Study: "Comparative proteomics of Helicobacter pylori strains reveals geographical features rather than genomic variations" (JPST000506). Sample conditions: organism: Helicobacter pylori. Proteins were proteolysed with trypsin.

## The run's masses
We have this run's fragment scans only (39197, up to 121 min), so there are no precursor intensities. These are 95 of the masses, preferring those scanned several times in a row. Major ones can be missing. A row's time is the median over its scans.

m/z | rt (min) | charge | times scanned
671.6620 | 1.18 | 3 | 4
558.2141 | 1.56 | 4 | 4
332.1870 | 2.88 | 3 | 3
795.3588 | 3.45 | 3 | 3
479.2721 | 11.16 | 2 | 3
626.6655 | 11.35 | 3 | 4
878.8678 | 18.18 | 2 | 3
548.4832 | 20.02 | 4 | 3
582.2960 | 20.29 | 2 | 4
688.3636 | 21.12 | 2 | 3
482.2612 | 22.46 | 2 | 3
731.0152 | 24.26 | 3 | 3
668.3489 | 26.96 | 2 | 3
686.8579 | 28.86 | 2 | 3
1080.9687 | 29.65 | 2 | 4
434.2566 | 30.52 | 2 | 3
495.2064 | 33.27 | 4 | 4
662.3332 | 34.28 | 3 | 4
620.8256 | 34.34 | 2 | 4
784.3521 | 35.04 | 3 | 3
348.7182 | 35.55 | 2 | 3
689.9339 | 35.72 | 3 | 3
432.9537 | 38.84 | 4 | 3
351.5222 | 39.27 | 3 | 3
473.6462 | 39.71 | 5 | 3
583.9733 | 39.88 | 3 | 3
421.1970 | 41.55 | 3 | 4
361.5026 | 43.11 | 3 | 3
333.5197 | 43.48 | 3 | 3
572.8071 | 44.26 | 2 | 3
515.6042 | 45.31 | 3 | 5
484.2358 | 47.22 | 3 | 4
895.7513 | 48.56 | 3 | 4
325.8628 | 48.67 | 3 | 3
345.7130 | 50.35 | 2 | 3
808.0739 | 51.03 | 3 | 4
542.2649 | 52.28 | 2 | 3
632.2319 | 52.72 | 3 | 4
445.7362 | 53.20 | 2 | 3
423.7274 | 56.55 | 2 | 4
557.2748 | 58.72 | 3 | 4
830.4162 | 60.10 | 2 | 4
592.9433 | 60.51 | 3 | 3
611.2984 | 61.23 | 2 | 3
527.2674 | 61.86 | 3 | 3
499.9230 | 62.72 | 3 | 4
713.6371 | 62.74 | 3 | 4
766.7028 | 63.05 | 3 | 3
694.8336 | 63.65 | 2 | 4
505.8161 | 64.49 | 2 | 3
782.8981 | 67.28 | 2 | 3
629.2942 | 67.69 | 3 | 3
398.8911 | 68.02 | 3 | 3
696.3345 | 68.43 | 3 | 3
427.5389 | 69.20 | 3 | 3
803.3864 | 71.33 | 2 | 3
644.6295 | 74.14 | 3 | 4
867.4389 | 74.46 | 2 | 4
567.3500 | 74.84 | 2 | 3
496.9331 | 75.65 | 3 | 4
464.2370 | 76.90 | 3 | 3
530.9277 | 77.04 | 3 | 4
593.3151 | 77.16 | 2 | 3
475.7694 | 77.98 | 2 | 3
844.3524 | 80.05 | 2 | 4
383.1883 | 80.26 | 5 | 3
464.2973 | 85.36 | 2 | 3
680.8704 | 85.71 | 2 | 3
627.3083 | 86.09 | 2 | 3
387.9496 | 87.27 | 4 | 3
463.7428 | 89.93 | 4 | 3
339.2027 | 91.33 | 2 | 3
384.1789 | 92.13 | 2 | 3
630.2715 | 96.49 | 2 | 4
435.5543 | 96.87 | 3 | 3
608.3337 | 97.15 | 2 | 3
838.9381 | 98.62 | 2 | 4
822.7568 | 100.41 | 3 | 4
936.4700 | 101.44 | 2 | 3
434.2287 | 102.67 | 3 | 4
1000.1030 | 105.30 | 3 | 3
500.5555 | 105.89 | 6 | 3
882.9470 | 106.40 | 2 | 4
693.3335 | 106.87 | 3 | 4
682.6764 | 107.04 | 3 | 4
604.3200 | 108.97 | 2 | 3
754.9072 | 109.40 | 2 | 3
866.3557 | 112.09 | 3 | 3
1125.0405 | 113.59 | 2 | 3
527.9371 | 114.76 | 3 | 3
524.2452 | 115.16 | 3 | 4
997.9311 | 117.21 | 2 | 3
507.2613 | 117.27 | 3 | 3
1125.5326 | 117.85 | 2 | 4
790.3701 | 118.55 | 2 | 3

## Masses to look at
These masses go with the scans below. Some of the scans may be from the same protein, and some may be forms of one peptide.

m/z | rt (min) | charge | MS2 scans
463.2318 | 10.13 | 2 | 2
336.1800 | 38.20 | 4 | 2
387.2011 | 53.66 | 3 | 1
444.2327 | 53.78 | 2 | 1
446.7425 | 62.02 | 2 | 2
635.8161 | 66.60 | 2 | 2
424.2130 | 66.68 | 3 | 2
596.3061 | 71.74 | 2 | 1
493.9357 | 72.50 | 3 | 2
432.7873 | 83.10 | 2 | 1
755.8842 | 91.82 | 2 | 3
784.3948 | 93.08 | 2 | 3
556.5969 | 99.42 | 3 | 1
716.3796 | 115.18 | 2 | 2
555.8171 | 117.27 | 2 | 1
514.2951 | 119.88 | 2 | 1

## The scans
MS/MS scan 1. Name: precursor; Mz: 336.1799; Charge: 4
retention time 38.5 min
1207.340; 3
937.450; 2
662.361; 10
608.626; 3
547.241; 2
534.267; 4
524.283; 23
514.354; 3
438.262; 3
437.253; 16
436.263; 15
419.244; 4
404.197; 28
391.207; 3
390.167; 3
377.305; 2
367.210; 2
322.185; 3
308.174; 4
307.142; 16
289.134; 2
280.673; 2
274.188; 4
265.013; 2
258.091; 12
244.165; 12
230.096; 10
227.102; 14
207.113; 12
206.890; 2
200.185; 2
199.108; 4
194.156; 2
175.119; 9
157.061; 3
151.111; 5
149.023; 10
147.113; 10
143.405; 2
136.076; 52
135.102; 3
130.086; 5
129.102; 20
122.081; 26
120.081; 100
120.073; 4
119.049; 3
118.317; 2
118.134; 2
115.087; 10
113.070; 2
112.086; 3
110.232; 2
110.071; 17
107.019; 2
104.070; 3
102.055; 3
Candidates:
* KGIHPEYIPC(+57.02)K 99%
From: Large ribosomal subunit protein bL31 (rpmE, P66185)
Annotated peaks: [(147.113, "y1"), (307.142, "y2"), (404.197, "y3"), (436.263, "b4"), (662.361, "b6"), (129.102, "y1-H2O"), (130.086, "y1-NH3"), (289.134, "y2-H2O"), (419.244, "b4-NH3"), (308.174, "GIH internal"), (390.167, "PEY internal"), (102.055, "immonium E"), (110.071, "immonium H"), (136.076, "immonium Y")]

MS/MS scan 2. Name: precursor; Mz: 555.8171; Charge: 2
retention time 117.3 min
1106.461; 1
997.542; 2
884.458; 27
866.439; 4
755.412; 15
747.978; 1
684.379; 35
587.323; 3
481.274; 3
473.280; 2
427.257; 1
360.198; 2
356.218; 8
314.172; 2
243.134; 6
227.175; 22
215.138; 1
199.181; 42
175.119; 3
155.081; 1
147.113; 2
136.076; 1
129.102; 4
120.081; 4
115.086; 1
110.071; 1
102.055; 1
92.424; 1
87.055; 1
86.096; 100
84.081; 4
Candidates:
* ILEAPNLNAR 99%
From: DNA repair protein RadA (radA, P56148)
Annotated peaks: [(175.119, "y1"), (360.198, "y3"), (473.280, "y4"), (587.323, "y5"), (684.379, "y6"), (755.412, "y7"), (884.458, "y8"), (997.542, "y9"), (227.175, "b2"), (356.218, "b3"), (427.257, "b4"), (199.181, "a2"), (215.138, "LE-CO internal"), (243.134, "LE internal"), (314.172, "LEA internal"), (86.096, "immonium L/I"), (87.055, "immonium N"), (102.055, "immonium E")]

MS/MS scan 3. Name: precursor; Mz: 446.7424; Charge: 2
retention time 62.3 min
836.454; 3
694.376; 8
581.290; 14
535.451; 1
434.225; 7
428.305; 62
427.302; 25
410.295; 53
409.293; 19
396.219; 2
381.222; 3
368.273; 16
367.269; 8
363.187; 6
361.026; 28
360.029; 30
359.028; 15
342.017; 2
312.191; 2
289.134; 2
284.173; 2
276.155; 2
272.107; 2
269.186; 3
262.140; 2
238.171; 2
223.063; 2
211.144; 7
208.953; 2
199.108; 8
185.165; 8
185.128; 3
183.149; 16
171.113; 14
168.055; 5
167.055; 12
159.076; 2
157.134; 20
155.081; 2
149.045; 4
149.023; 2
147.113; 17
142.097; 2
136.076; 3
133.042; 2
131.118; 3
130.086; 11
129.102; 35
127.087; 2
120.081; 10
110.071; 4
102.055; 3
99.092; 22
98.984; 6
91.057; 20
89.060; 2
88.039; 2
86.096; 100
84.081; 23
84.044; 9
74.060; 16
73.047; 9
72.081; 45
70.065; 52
Candidates:
* TPLFASEK 99%
From: DNA polymerase III subunit alpha (dnaE, Q9ZJF9)
Annotated peaks: [(147.113, "y1"), (276.155, "y2"), (363.187, "y3"), (434.225, "y4"), (581.290, "y5"), (694.376, "y6"), (396.219, "y7^2"), (199.108, "b2"), (312.191, "b3"), (129.102, "y1-H2O"), (130.086, "y1-NH3"), (74.060, "a1"), (171.113, "a2"), (70.065, "immonium P"), (84.044, "immonium E-H2O"), (84.081, "immonium K-NH3"), (86.096, "immonium L/I"), (102.055, "immonium E"), (120.081, "immonium F")]

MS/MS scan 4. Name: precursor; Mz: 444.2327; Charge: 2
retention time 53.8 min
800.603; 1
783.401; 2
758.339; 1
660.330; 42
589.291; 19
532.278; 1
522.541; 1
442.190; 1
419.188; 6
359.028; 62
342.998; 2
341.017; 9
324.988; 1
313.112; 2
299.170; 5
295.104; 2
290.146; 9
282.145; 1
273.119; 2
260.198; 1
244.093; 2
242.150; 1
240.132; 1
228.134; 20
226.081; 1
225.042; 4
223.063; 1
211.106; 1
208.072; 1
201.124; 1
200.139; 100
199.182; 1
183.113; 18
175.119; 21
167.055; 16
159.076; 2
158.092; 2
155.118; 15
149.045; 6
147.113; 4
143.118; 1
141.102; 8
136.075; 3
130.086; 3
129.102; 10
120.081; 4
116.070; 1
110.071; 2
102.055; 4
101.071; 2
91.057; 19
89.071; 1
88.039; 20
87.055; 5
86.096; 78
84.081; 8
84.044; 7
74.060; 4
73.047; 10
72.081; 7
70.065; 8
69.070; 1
Candidates:
* NIAGLEDR 99%
From: Chromosomal replication initiator protein DnaA (dnaA, O26057)
Annotated peaks: [(175.119, "y1"), (290.146, "y2"), (419.188, "y3"), (589.291, "y5"), (660.330, "y6"), (228.134, "b2"), (299.170, "b3"), (158.092, "y1-NH3"), (273.119, "y2-NH3"), (211.106, "b2-NH3"), (282.145, "b3-NH3"), (87.055, "a1"), (200.139, "a2"), (242.150, "IAG internal"), (84.044, "immonium E-H2O"), (86.096, "immonium L/I"), (88.039, "immonium D"), (102.055, "immonium E")]

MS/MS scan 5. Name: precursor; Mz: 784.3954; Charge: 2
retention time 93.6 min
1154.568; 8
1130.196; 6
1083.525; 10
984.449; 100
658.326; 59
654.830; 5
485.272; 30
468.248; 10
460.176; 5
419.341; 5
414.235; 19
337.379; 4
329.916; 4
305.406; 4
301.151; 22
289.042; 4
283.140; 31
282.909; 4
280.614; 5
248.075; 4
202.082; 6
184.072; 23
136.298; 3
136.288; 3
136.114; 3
Candidates:
* (+57.02)-GSVIAVPNDPSNQGR 40%
From: Lipoprotein (F7218_02550, A0A7K1NZE4), if the peptide is right
Annotated peaks: [(658.326, "y6"), (984.449, "y9"), (1083.525, "y10"), (202.082, "b2"), (301.151, "b3"), (414.235, "b4"), (485.272, "b5"), (184.072, "b2-H2O"), (283.140, "b3-H2O")]

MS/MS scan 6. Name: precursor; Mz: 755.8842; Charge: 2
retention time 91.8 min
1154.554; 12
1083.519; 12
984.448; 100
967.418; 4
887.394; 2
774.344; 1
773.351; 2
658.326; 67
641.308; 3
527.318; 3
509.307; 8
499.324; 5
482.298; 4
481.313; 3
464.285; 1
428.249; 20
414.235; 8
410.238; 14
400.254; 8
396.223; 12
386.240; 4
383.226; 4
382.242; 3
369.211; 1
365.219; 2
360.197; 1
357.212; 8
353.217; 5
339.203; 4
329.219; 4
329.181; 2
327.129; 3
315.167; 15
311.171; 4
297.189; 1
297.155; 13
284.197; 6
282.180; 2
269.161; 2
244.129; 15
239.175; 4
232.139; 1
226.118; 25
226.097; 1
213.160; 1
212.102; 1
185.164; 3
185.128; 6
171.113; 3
Candidates:
* GSVIAVPNDPSNQGR 99%
From: Lipoprotein (F7218_02550, A0A7K1NZE4)
Annotated peaks: [(232.139, "y2"), (360.197, "y3"), (658.326, "y6"), (773.351, "y7"), (887.394, "y8"), (984.448, "y9"), (1083.519, "y10"), (1154.554, "y11"), (244.129, "b3"), (357.212, "b4"), (428.249, "b5"), (527.318, "b6"), (967.418, "y9-NH3"), (226.118, "b3-H2O"), (339.203, "b4-H2O"), (410.238, "b5-H2O"), (509.307, "b6-H2O"), (329.219, "a4"), (400.254, "a5"), (499.324, "a6"), (171.113, "AV internal"), (185.128, "IA internal"), (185.164, "VI-CO internal"), (212.102, "PN internal"), (213.160, "VI internal"), (284.197, "VIA internal"), (311.171, "VPN internal"), (327.129, "PND internal")]

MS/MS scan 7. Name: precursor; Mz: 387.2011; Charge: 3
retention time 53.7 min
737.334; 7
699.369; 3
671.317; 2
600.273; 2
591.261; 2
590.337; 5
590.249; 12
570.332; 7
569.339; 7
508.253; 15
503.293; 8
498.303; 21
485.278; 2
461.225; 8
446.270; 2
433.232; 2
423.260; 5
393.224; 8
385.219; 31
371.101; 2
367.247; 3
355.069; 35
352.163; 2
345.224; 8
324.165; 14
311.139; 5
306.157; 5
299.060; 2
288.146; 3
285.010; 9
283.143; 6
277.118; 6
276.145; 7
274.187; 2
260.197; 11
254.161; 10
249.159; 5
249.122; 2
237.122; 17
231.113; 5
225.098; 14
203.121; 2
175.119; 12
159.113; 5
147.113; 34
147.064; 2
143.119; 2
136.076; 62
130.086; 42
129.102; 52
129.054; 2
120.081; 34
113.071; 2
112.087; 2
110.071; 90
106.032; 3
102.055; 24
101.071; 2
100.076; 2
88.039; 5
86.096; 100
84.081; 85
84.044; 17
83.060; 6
Candidates:
* HSVHEFYIK 99%
From: DNA polymerase III subunit alpha (dnaE, Q9ZJF9)
Annotated peaks: [(147.113, "y1"), (260.197, "y2"), (423.260, "y3"), (570.332, "y4"), (699.369, "y5"), (225.098, "b2"), (324.165, "b3"), (461.225, "b4"), (231.113, "b4^2"), (737.334, "b6"), (129.102, "y1-H2O"), (130.086, "y1-NH3"), (306.157, "b3-H2O"), (433.232, "a4"), (249.122, "EF-CO internal"), (277.118, "EF internal"), (283.143, "FY-CO internal"), (311.139, "FY internal"), (84.044, "immonium E-H2O"), (84.081, "immonium K-NH3"), (86.096, "immonium L/I"), (102.055, "immonium E"), (110.071, "immonium H"), (120.081, "immonium F"), (136.076, "immonium Y")]
Likely co-fragmented peptide: RLDIASGTAVR, charge 3, m/z 386.89; its peaks: y1 175.119, y2 274.187, y3 345.224, b3 385.219, y4 446.270, b4 498.303, y5 503.293, b5 569.339

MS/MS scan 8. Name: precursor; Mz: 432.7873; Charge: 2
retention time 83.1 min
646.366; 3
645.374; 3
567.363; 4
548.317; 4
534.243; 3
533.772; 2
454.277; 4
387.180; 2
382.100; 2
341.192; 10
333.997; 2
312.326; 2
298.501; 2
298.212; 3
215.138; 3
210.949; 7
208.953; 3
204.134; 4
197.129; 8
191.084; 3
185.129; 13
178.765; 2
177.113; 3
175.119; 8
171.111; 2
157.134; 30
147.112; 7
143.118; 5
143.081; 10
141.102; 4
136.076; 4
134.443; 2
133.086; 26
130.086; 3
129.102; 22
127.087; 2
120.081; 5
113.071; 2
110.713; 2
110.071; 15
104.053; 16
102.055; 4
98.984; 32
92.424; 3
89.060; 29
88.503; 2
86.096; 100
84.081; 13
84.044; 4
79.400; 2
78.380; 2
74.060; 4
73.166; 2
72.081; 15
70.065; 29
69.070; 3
Candidates:
* ALILLH(+57.02)K 60%
* ALLIIH(+57.02)K 5%
The sequence fits with Ile and with Leu.
From: Lipoprotein (F7218_02550, A0A7K1NZE4), if the peptide is right
Annotated peaks (top candidate): [(147.112, "y1"), (341.192, "y2"), (454.277, "y3"), (567.363, "y4"), (185.129, "b2"), (298.212, "b3"), (129.102, "y1-H2O"), (130.086, "y1-NH3"), (157.134, "a2"), (84.081, "immonium K-NH3"), (86.096, "immonium L/I"), (110.071, "immonium H")]

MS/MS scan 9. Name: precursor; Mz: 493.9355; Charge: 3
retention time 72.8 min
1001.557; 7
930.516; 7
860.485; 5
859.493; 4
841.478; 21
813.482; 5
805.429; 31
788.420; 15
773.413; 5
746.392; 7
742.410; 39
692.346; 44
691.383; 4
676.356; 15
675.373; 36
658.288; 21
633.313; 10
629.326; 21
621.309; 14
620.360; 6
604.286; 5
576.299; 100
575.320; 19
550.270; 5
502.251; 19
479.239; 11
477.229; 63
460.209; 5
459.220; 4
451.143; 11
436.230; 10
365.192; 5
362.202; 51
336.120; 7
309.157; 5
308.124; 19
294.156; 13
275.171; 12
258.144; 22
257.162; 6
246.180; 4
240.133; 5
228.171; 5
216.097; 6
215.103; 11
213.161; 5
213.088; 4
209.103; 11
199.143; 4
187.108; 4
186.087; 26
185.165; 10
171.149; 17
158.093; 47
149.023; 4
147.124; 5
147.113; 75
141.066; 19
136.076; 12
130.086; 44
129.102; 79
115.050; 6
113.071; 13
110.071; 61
Candidates:
* NAGVHAAALVVDSQK 99%
From: DNA polymerase III subunit alpha (dnaE, Q9ZJF9)
Annotated peaks: [(147.113, "y1"), (275.171, "y2"), (362.202, "y3"), (477.229, "y4"), (576.299, "y5"), (675.373, "y6"), (859.493, "y8"), (930.516, "y9"), (1001.557, "y10"), (186.087, "b2"), (479.239, "b5"), (550.270, "b6"), (621.309, "b7"), (692.346, "b8"), (805.429, "b9"), (129.102, "y1-H2O"), (130.086, "y1-NH3"), (257.162, "y2-H2O"), (258.144, "y2-NH3"), (459.220, "y4-H2O"), (460.209, "y4-NH3"), (841.478, "y8-H2O"), (604.286, "b7-NH3"), (158.093, "a2"), (171.149, "VV-CO internal"), (185.165, "LV-CO internal"), (187.108, "VD-CO internal"), (199.143, "VV internal"), (209.103, "HA internal"), (213.161, "LV internal"), (215.103, "VD internal"), (216.097, "SQ internal"), (294.156, "GVH internal"), (365.192, "AGVH internal"), (110.071, "immonium H")]

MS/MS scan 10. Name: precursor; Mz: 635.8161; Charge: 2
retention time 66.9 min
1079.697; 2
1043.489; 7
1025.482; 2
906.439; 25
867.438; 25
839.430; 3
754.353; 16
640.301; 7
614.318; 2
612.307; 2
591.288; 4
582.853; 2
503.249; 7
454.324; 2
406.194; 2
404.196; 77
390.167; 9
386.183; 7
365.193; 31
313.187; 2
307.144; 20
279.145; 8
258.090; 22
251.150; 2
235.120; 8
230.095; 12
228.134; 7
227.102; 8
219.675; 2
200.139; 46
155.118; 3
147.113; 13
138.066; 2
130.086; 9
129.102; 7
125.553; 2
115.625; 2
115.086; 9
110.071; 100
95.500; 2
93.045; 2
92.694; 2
Relative to scan 1, the neutral mass is about 71.07 Da lighter. The peaks in common include scan 1's y1, y2 and y3. Moved by the same mass: that scan's b4 to 365.193 (b3 here), b6 to 591.288 (b5 here).
Candidates:
* (+57.02)-GIHPEYIPC(+57.02)K 70%
From: Large ribosomal subunit protein bL31 (rpmE, P66185), if the peptide is right
Annotated peaks: [(147.113, "y1"), (307.144, "y2"), (404.196, "y3"), (906.439, "y7"), (1043.489, "y8"), (228.134, "b2"), (365.193, "b3"), (591.288, "b5"), (754.353, "b6"), (867.438, "b7"), (129.102, "y1-H2O"), (130.086, "y1-NH3"), (386.183, "y3-H2O"), (1025.482, "y8-H2O"), (200.139, "a2"), (227.102, "PE internal"), (230.095, "PC(+57.02)-CO internal"), (235.120, "HP internal"), (251.150, "IH internal"), (258.090, "PC(+57.02) internal"), (390.167, "PEY internal"), (406.194, "EYI internal"), (503.249, "PEYI internal"), (110.071, "immonium H")]

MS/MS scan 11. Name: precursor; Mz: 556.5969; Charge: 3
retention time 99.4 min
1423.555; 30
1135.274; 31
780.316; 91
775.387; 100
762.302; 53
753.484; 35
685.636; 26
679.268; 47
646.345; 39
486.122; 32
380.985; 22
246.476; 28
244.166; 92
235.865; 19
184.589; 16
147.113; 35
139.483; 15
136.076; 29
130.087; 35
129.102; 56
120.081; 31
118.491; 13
Candidates:
* RYDEDTIESVESPK 90%
From: LPS export ABC transporter periplasmic protein LptC (AA973_06395, A0A1A9HA00)
Annotated peaks: [(147.113, "y1"), (244.166, "y2"), (646.345, "y6"), (775.387, "y7"), (679.268, "b5"), (780.316, "b6"), (129.102, "y1-H2O"), (130.087, "y1-NH3"), (762.302, "b6-H2O"), (136.076, "immonium Y")]

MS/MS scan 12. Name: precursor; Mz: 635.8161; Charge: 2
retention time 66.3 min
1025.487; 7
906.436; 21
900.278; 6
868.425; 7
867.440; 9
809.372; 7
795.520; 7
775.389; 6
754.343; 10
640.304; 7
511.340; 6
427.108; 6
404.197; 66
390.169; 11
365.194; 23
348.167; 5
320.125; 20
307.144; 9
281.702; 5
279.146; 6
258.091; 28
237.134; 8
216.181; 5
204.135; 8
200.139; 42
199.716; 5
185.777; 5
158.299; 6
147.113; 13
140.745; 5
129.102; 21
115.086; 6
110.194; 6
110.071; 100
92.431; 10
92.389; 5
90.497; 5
Candidates:
* GIH(+57.02)PEYIPC(+57.02)K 35%
* (+57.02)-GIHPEYIPC(+57.02)K 30%
Localization is not certain.
From: Large ribosomal subunit protein bL31 (rpmE, P66185), if the peptide is right
Annotated peaks (top candidate): [(147.113, "y1"), (307.144, "y2"), (404.197, "y3"), (906.436, "y7"), (365.194, "b3"), (754.343, "b6"), (867.440, "b7"), (129.102, "y1-H2O"), (258.091, "PC(+57.02) internal"), (390.169, "PEY internal"), (110.071, "immonium H")]

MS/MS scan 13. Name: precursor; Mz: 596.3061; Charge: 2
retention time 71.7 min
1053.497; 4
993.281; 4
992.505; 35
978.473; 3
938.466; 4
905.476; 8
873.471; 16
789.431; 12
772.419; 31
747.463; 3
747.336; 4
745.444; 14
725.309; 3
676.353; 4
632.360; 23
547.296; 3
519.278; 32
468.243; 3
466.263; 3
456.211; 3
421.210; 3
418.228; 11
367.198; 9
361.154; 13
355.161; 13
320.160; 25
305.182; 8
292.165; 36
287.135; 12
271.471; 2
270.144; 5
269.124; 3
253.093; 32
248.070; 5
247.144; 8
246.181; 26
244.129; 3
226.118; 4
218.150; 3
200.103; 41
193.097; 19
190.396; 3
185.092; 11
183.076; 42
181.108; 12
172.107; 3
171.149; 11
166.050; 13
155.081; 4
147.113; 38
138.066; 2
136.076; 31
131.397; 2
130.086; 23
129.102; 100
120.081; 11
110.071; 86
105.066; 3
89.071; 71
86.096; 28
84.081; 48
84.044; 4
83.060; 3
Candidates:
* AQSC(+57.02)LITGDVK 99%
From: GTP cyclohydrolase 1 type 2 (HP_0959, O25613) (or a close relative)
Annotated peaks: [(147.113, "y1"), (246.181, "y2"), (418.228, "y4"), (519.278, "y5"), (632.360, "y6"), (745.444, "y7"), (905.476, "y8"), (992.505, "y9"), (200.103, "b2"), (287.135, "b3"), (129.102, "y1-H2O"), (130.086, "y1-NH3"), (183.076, "b2-NH3"), (269.124, "b3-H2O"), (172.107, "a2"), (361.154, "SC(+57.02)L internal"), (84.044, "immonium Q-NH3"), (84.081, "immonium K-NH3"), (86.096, "immonium L/I")]

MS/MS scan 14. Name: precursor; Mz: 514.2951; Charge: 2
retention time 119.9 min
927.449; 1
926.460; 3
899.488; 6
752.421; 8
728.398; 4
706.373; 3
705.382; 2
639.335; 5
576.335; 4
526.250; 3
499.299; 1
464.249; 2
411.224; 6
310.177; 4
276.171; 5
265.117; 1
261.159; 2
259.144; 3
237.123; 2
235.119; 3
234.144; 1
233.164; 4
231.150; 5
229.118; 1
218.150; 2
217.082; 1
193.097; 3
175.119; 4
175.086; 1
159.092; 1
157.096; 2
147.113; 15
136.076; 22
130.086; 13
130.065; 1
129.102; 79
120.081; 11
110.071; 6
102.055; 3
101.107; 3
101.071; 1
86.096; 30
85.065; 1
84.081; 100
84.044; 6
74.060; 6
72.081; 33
Candidates:
* KFILDTYK 99%
From: Lipoprotein (F7218_02550, A0A7K1NZE4)
Annotated peaks: [(147.113, "y1"), (310.177, "y2"), (411.224, "y3"), (526.250, "y4"), (639.335, "y5"), (752.421, "y6"), (899.488, "y7"), (276.171, "b2"), (129.102, "y1-H2O"), (130.086, "y1-NH3"), (259.144, "b2-NH3"), (101.107, "a1"), (74.060, "immonium T"), (84.081, "immonium K-NH3"), (86.096, "immonium L/I"), (120.081, "immonium F"), (136.076, "immonium Y")]

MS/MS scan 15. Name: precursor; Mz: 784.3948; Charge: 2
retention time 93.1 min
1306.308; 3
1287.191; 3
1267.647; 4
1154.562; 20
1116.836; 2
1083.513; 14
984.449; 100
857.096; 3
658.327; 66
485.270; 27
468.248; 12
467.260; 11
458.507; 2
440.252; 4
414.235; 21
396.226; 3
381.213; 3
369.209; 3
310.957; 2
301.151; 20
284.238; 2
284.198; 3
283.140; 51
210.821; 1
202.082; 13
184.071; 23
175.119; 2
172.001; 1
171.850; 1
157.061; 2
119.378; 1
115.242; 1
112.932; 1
Compared with scan 6, the neutral mass is about 57.02 Da heavier. Shared peaks include scan 6's y6, y9, y10 and y11. Shifted by that mass: that scan's b3 to 301.151, b4 to 414.235, b5 to 485.270.
Candidates:
* (+57.02)-GSVIAVPNDPSNQGR 60%
From: Lipoprotein (F7218_02550, A0A7K1NZE4), if the peptide is right
Annotated peaks: [(175.119, "y1"), (658.327, "y6"), (984.449, "y9"), (1083.513, "y10"), (1154.562, "y11"), (1267.647, "y12"), (202.082, "b2"), (301.151, "b3"), (414.235, "b4"), (485.270, "b5"), (184.071, "b2-H2O"), (283.140, "b3-H2O"), (396.226, "b4-H2O"), (467.260, "b5-H2O"), (284.198, "VIA internal")]

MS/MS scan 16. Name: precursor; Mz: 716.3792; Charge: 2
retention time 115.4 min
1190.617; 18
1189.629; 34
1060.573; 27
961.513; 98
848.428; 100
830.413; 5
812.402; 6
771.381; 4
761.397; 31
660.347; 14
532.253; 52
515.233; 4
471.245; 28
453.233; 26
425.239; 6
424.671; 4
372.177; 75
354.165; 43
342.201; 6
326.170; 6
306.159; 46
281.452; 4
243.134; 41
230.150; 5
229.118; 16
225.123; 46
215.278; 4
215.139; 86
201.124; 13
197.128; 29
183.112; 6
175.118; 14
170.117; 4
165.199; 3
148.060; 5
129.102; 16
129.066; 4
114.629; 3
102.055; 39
Candidates:
* EIEVLSTKPEMR 99%
From: Large ribosomal subunit protein bL31 (rpmE, P66185)
Annotated peaks: [(175.118, "y1"), (306.159, "y2"), (532.253, "y4"), (660.347, "y5"), (761.397, "y6"), (848.428, "y7"), (961.513, "y8"), (1060.573, "y9"), (1189.629, "y10"), (243.134, "b2"), (372.177, "b3"), (471.245, "b4"), (515.233, "y4-NH3"), (830.413, "y7-H2O"), (225.123, "b2-H2O"), (354.165, "b3-H2O"), (453.233, "b4-H2O"), (102.055, "a1"), (215.139, "a2"), (183.112, "LS-H2O internal"), (201.124, "LS internal"), (229.118, "EV internal"), (230.150, "TK internal"), (342.201, "IEV internal")]

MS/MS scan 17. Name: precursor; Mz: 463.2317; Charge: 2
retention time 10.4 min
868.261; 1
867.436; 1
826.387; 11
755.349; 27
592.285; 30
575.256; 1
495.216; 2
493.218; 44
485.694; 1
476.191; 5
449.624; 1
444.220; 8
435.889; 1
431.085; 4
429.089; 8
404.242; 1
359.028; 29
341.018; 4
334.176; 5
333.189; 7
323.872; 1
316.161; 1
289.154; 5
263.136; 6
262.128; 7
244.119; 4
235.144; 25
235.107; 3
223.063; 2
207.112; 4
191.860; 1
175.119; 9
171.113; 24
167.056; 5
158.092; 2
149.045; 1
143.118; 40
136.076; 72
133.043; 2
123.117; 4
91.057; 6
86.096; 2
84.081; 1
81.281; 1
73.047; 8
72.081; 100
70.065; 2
Candidates:
* VAYVC(+57.02)SAR 99%
From: a variant or close relative of Protein VdlD (vdlD, P0A0Q7)
Annotated peaks: [(175.119, "y1"), (333.189, "y3"), (493.218, "y4"), (592.285, "y5"), (755.349, "y6"), (826.387, "y7"), (171.113, "b2"), (334.176, "b3"), (158.092, "y1-NH3"), (476.191, "y4-NH3"), (143.118, "a2"), (207.112, "AY-CO internal"), (235.107, "AY internal"), (235.144, "YV-CO internal"), (263.136, "YV internal"), (72.081, "immonium V"), (133.043, "immonium C(cam)"), (136.076, "immonium Y")]

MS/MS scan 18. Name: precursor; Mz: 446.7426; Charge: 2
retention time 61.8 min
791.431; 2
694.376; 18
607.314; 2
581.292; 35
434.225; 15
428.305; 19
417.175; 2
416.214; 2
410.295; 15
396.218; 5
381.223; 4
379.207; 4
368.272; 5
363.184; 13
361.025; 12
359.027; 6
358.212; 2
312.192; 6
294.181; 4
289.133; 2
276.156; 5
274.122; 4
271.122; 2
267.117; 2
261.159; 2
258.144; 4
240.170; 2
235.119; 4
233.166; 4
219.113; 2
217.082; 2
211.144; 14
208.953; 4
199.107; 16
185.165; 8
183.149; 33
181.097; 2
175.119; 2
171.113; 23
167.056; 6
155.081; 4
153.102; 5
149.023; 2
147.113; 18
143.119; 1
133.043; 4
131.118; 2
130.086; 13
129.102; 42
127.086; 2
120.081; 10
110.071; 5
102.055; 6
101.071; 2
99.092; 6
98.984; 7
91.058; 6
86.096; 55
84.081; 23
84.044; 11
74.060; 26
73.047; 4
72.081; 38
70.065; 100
The same precursor as scan 3 and at about the same time. Shared peaks include scan 3's b3, y1, y2, y3, y4, y5, y6 and y7^2.
Candidates:
* TPLFASEK 99%
From: DNA polymerase III subunit alpha (dnaE, Q9ZJF9)
Annotated peaks: [(147.113, "y1"), (276.156, "y2"), (363.184, "y3"), (434.225, "y4"), (581.292, "y5"), (694.376, "y6"), (791.431, "y7"), (396.218, "y7^2"), (199.107, "b2"), (312.192, "b3"), (129.102, "y1-H2O"), (130.086, "y1-NH3"), (258.144, "y2-H2O"), (416.214, "y4-H2O"), (181.097, "b2-H2O"), (294.181, "b3-H2O"), (74.060, "a1"), (171.113, "a2"), (183.149, "PL-CO internal"), (211.144, "PL internal"), (217.082, "SE internal"), (219.113, "FA internal"), (233.166, "LF-CO internal"), (261.159, "LF internal"), (358.212, "PLF internal"), (70.065, "immonium P"), (84.044, "immonium E-H2O"), (84.081, "immonium K-NH3"), (86.096, "immonium L/I"), (102.055, "immonium E"), (120.081, "immonium F")]

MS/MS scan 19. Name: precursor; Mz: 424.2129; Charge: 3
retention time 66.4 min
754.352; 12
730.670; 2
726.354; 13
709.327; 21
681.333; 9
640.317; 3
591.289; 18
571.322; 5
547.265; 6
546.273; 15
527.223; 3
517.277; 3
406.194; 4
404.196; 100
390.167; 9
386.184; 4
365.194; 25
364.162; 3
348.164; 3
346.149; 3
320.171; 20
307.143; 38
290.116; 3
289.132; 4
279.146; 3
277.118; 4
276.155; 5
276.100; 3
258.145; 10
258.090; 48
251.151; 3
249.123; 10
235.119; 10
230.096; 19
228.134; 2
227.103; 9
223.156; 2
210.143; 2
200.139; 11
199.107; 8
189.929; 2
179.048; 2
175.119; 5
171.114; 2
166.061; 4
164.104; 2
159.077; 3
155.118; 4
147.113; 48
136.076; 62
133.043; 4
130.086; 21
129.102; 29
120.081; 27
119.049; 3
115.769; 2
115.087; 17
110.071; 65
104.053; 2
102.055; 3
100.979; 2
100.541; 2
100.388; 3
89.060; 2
Against scan 1, the neutral mass is about 71.07 Da lighter. The peaks in common include scan 1's y1, y2 and y3. Moved by the same mass: scan 1's b4 to 365.194 (b3 here), b6 to 591.289 (b5 here).
Candidates:
* (+57.02)-GIHPEYIPC(+57.02)K 50%
* GIH(+57.02)PEYIPC(+57.02)K 20%
Localization is not certain.
From: Large ribosomal subunit protein bL31 (rpmE, P66185), if the peptide is right
Annotated peaks (top candidate): [(147.113, "y1"), (307.143, "y2"), (404.196, "y3"), (517.277, "y4"), (228.134, "b2"), (365.194, "b3"), (591.289, "b5"), (754.352, "b6"), (129.102, "y1-H2O"), (130.086, "y1-NH3"), (289.132, "y2-H2O"), (290.116, "y2-NH3"), (386.184, "y3-H2O"), (200.139, "a2"), (726.354, "a6"), (199.107, "PE-CO internal"), (223.156, "IH-CO internal"), (227.103, "PE internal"), (230.096, "PC(+57.02)-CO internal"), (235.119, "HP internal"), (251.151, "IH internal"), (258.090, "PC(+57.02) internal"), (346.149, "HPE-H2O internal"), (364.162, "HPE internal"), (390.167, "PEY internal"), (406.194, "EYI internal"), (527.223, "HPEY internal"), (102.055, "immonium E"), (110.071, "immonium H"), (133.043, "immonium C(cam)"), (136.076, "immonium Y")]

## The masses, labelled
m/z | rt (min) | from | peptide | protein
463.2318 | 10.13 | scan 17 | VAYVC(+57.02)SAR | a variant or close relative of vdlD
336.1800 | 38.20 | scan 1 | KGIHPEYIPC(+57.02)K | rpmE
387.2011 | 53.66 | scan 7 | HSVHEFYIK | dnaE
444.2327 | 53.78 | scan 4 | NIAGLEDR | dnaA
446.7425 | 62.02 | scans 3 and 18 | TPLFASEK | dnaE
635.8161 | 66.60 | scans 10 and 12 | (+57.02)-GIHPEYIPC(+57.02)K (uncertain) | rpmE, if the peptide is right
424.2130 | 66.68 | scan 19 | (+57.02)-GIHPEYIPC(+57.02)K (uncertain) | rpmE, if the peptide is right
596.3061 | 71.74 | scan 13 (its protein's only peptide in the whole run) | AQSC(+57.02)LITGDVK | HP_0959 (or a close relative) (rests on one peptide)
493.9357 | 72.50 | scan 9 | NAGVHAAALVVDSQK | dnaE
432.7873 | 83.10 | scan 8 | ALILLH(+57.02)K (uncertain) | Lipoprotein (A0A7K1NZE4), if the peptide is right
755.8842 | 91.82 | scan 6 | GSVIAVPNDPSNQGR | Lipoprotein (A0A7K1NZE4)
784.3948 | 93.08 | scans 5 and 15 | (+57.02)-GSVIAVPNDPSNQGR (uncertain) | Lipoprotein (A0A7K1NZE4), if the peptide is right
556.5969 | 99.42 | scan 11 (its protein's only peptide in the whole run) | RYDEDTIESVESPK | LPS export ABC transporter periplasmic protein LptC (A0A1A9HA00) (rests on one peptide)
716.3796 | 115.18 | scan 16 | EIEVLSTKPEMR | rpmE
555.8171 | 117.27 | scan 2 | ILEAPNLNAR | radA
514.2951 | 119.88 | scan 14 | KFILDTYK | Lipoprotein (A0A7K1NZE4)

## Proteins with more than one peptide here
- Scans 1 and 16: 2 peptides of Large ribosomal subunit protein bL31 (rpmE, P66185). These scans cover residues 3-13 and 22-33 of its 67 residues. Scans 10, 12 and 19 may belong here too.
- Scans 3, 7, 9 and 18: 3 peptides of DNA polymerase III subunit alpha (dnaE, Q9ZJF9). These scans cover residues 248-256, 541-555 and 561-568 of its 1211 residues.
- Scans 6 and 14: 2 peptides of Lipoprotein (F7218_02550, A0A7K1NZE4). These scans cover residues 135-149 and 257-264 of its 271 residues. Scans 5, 8 and 15 may belong here too.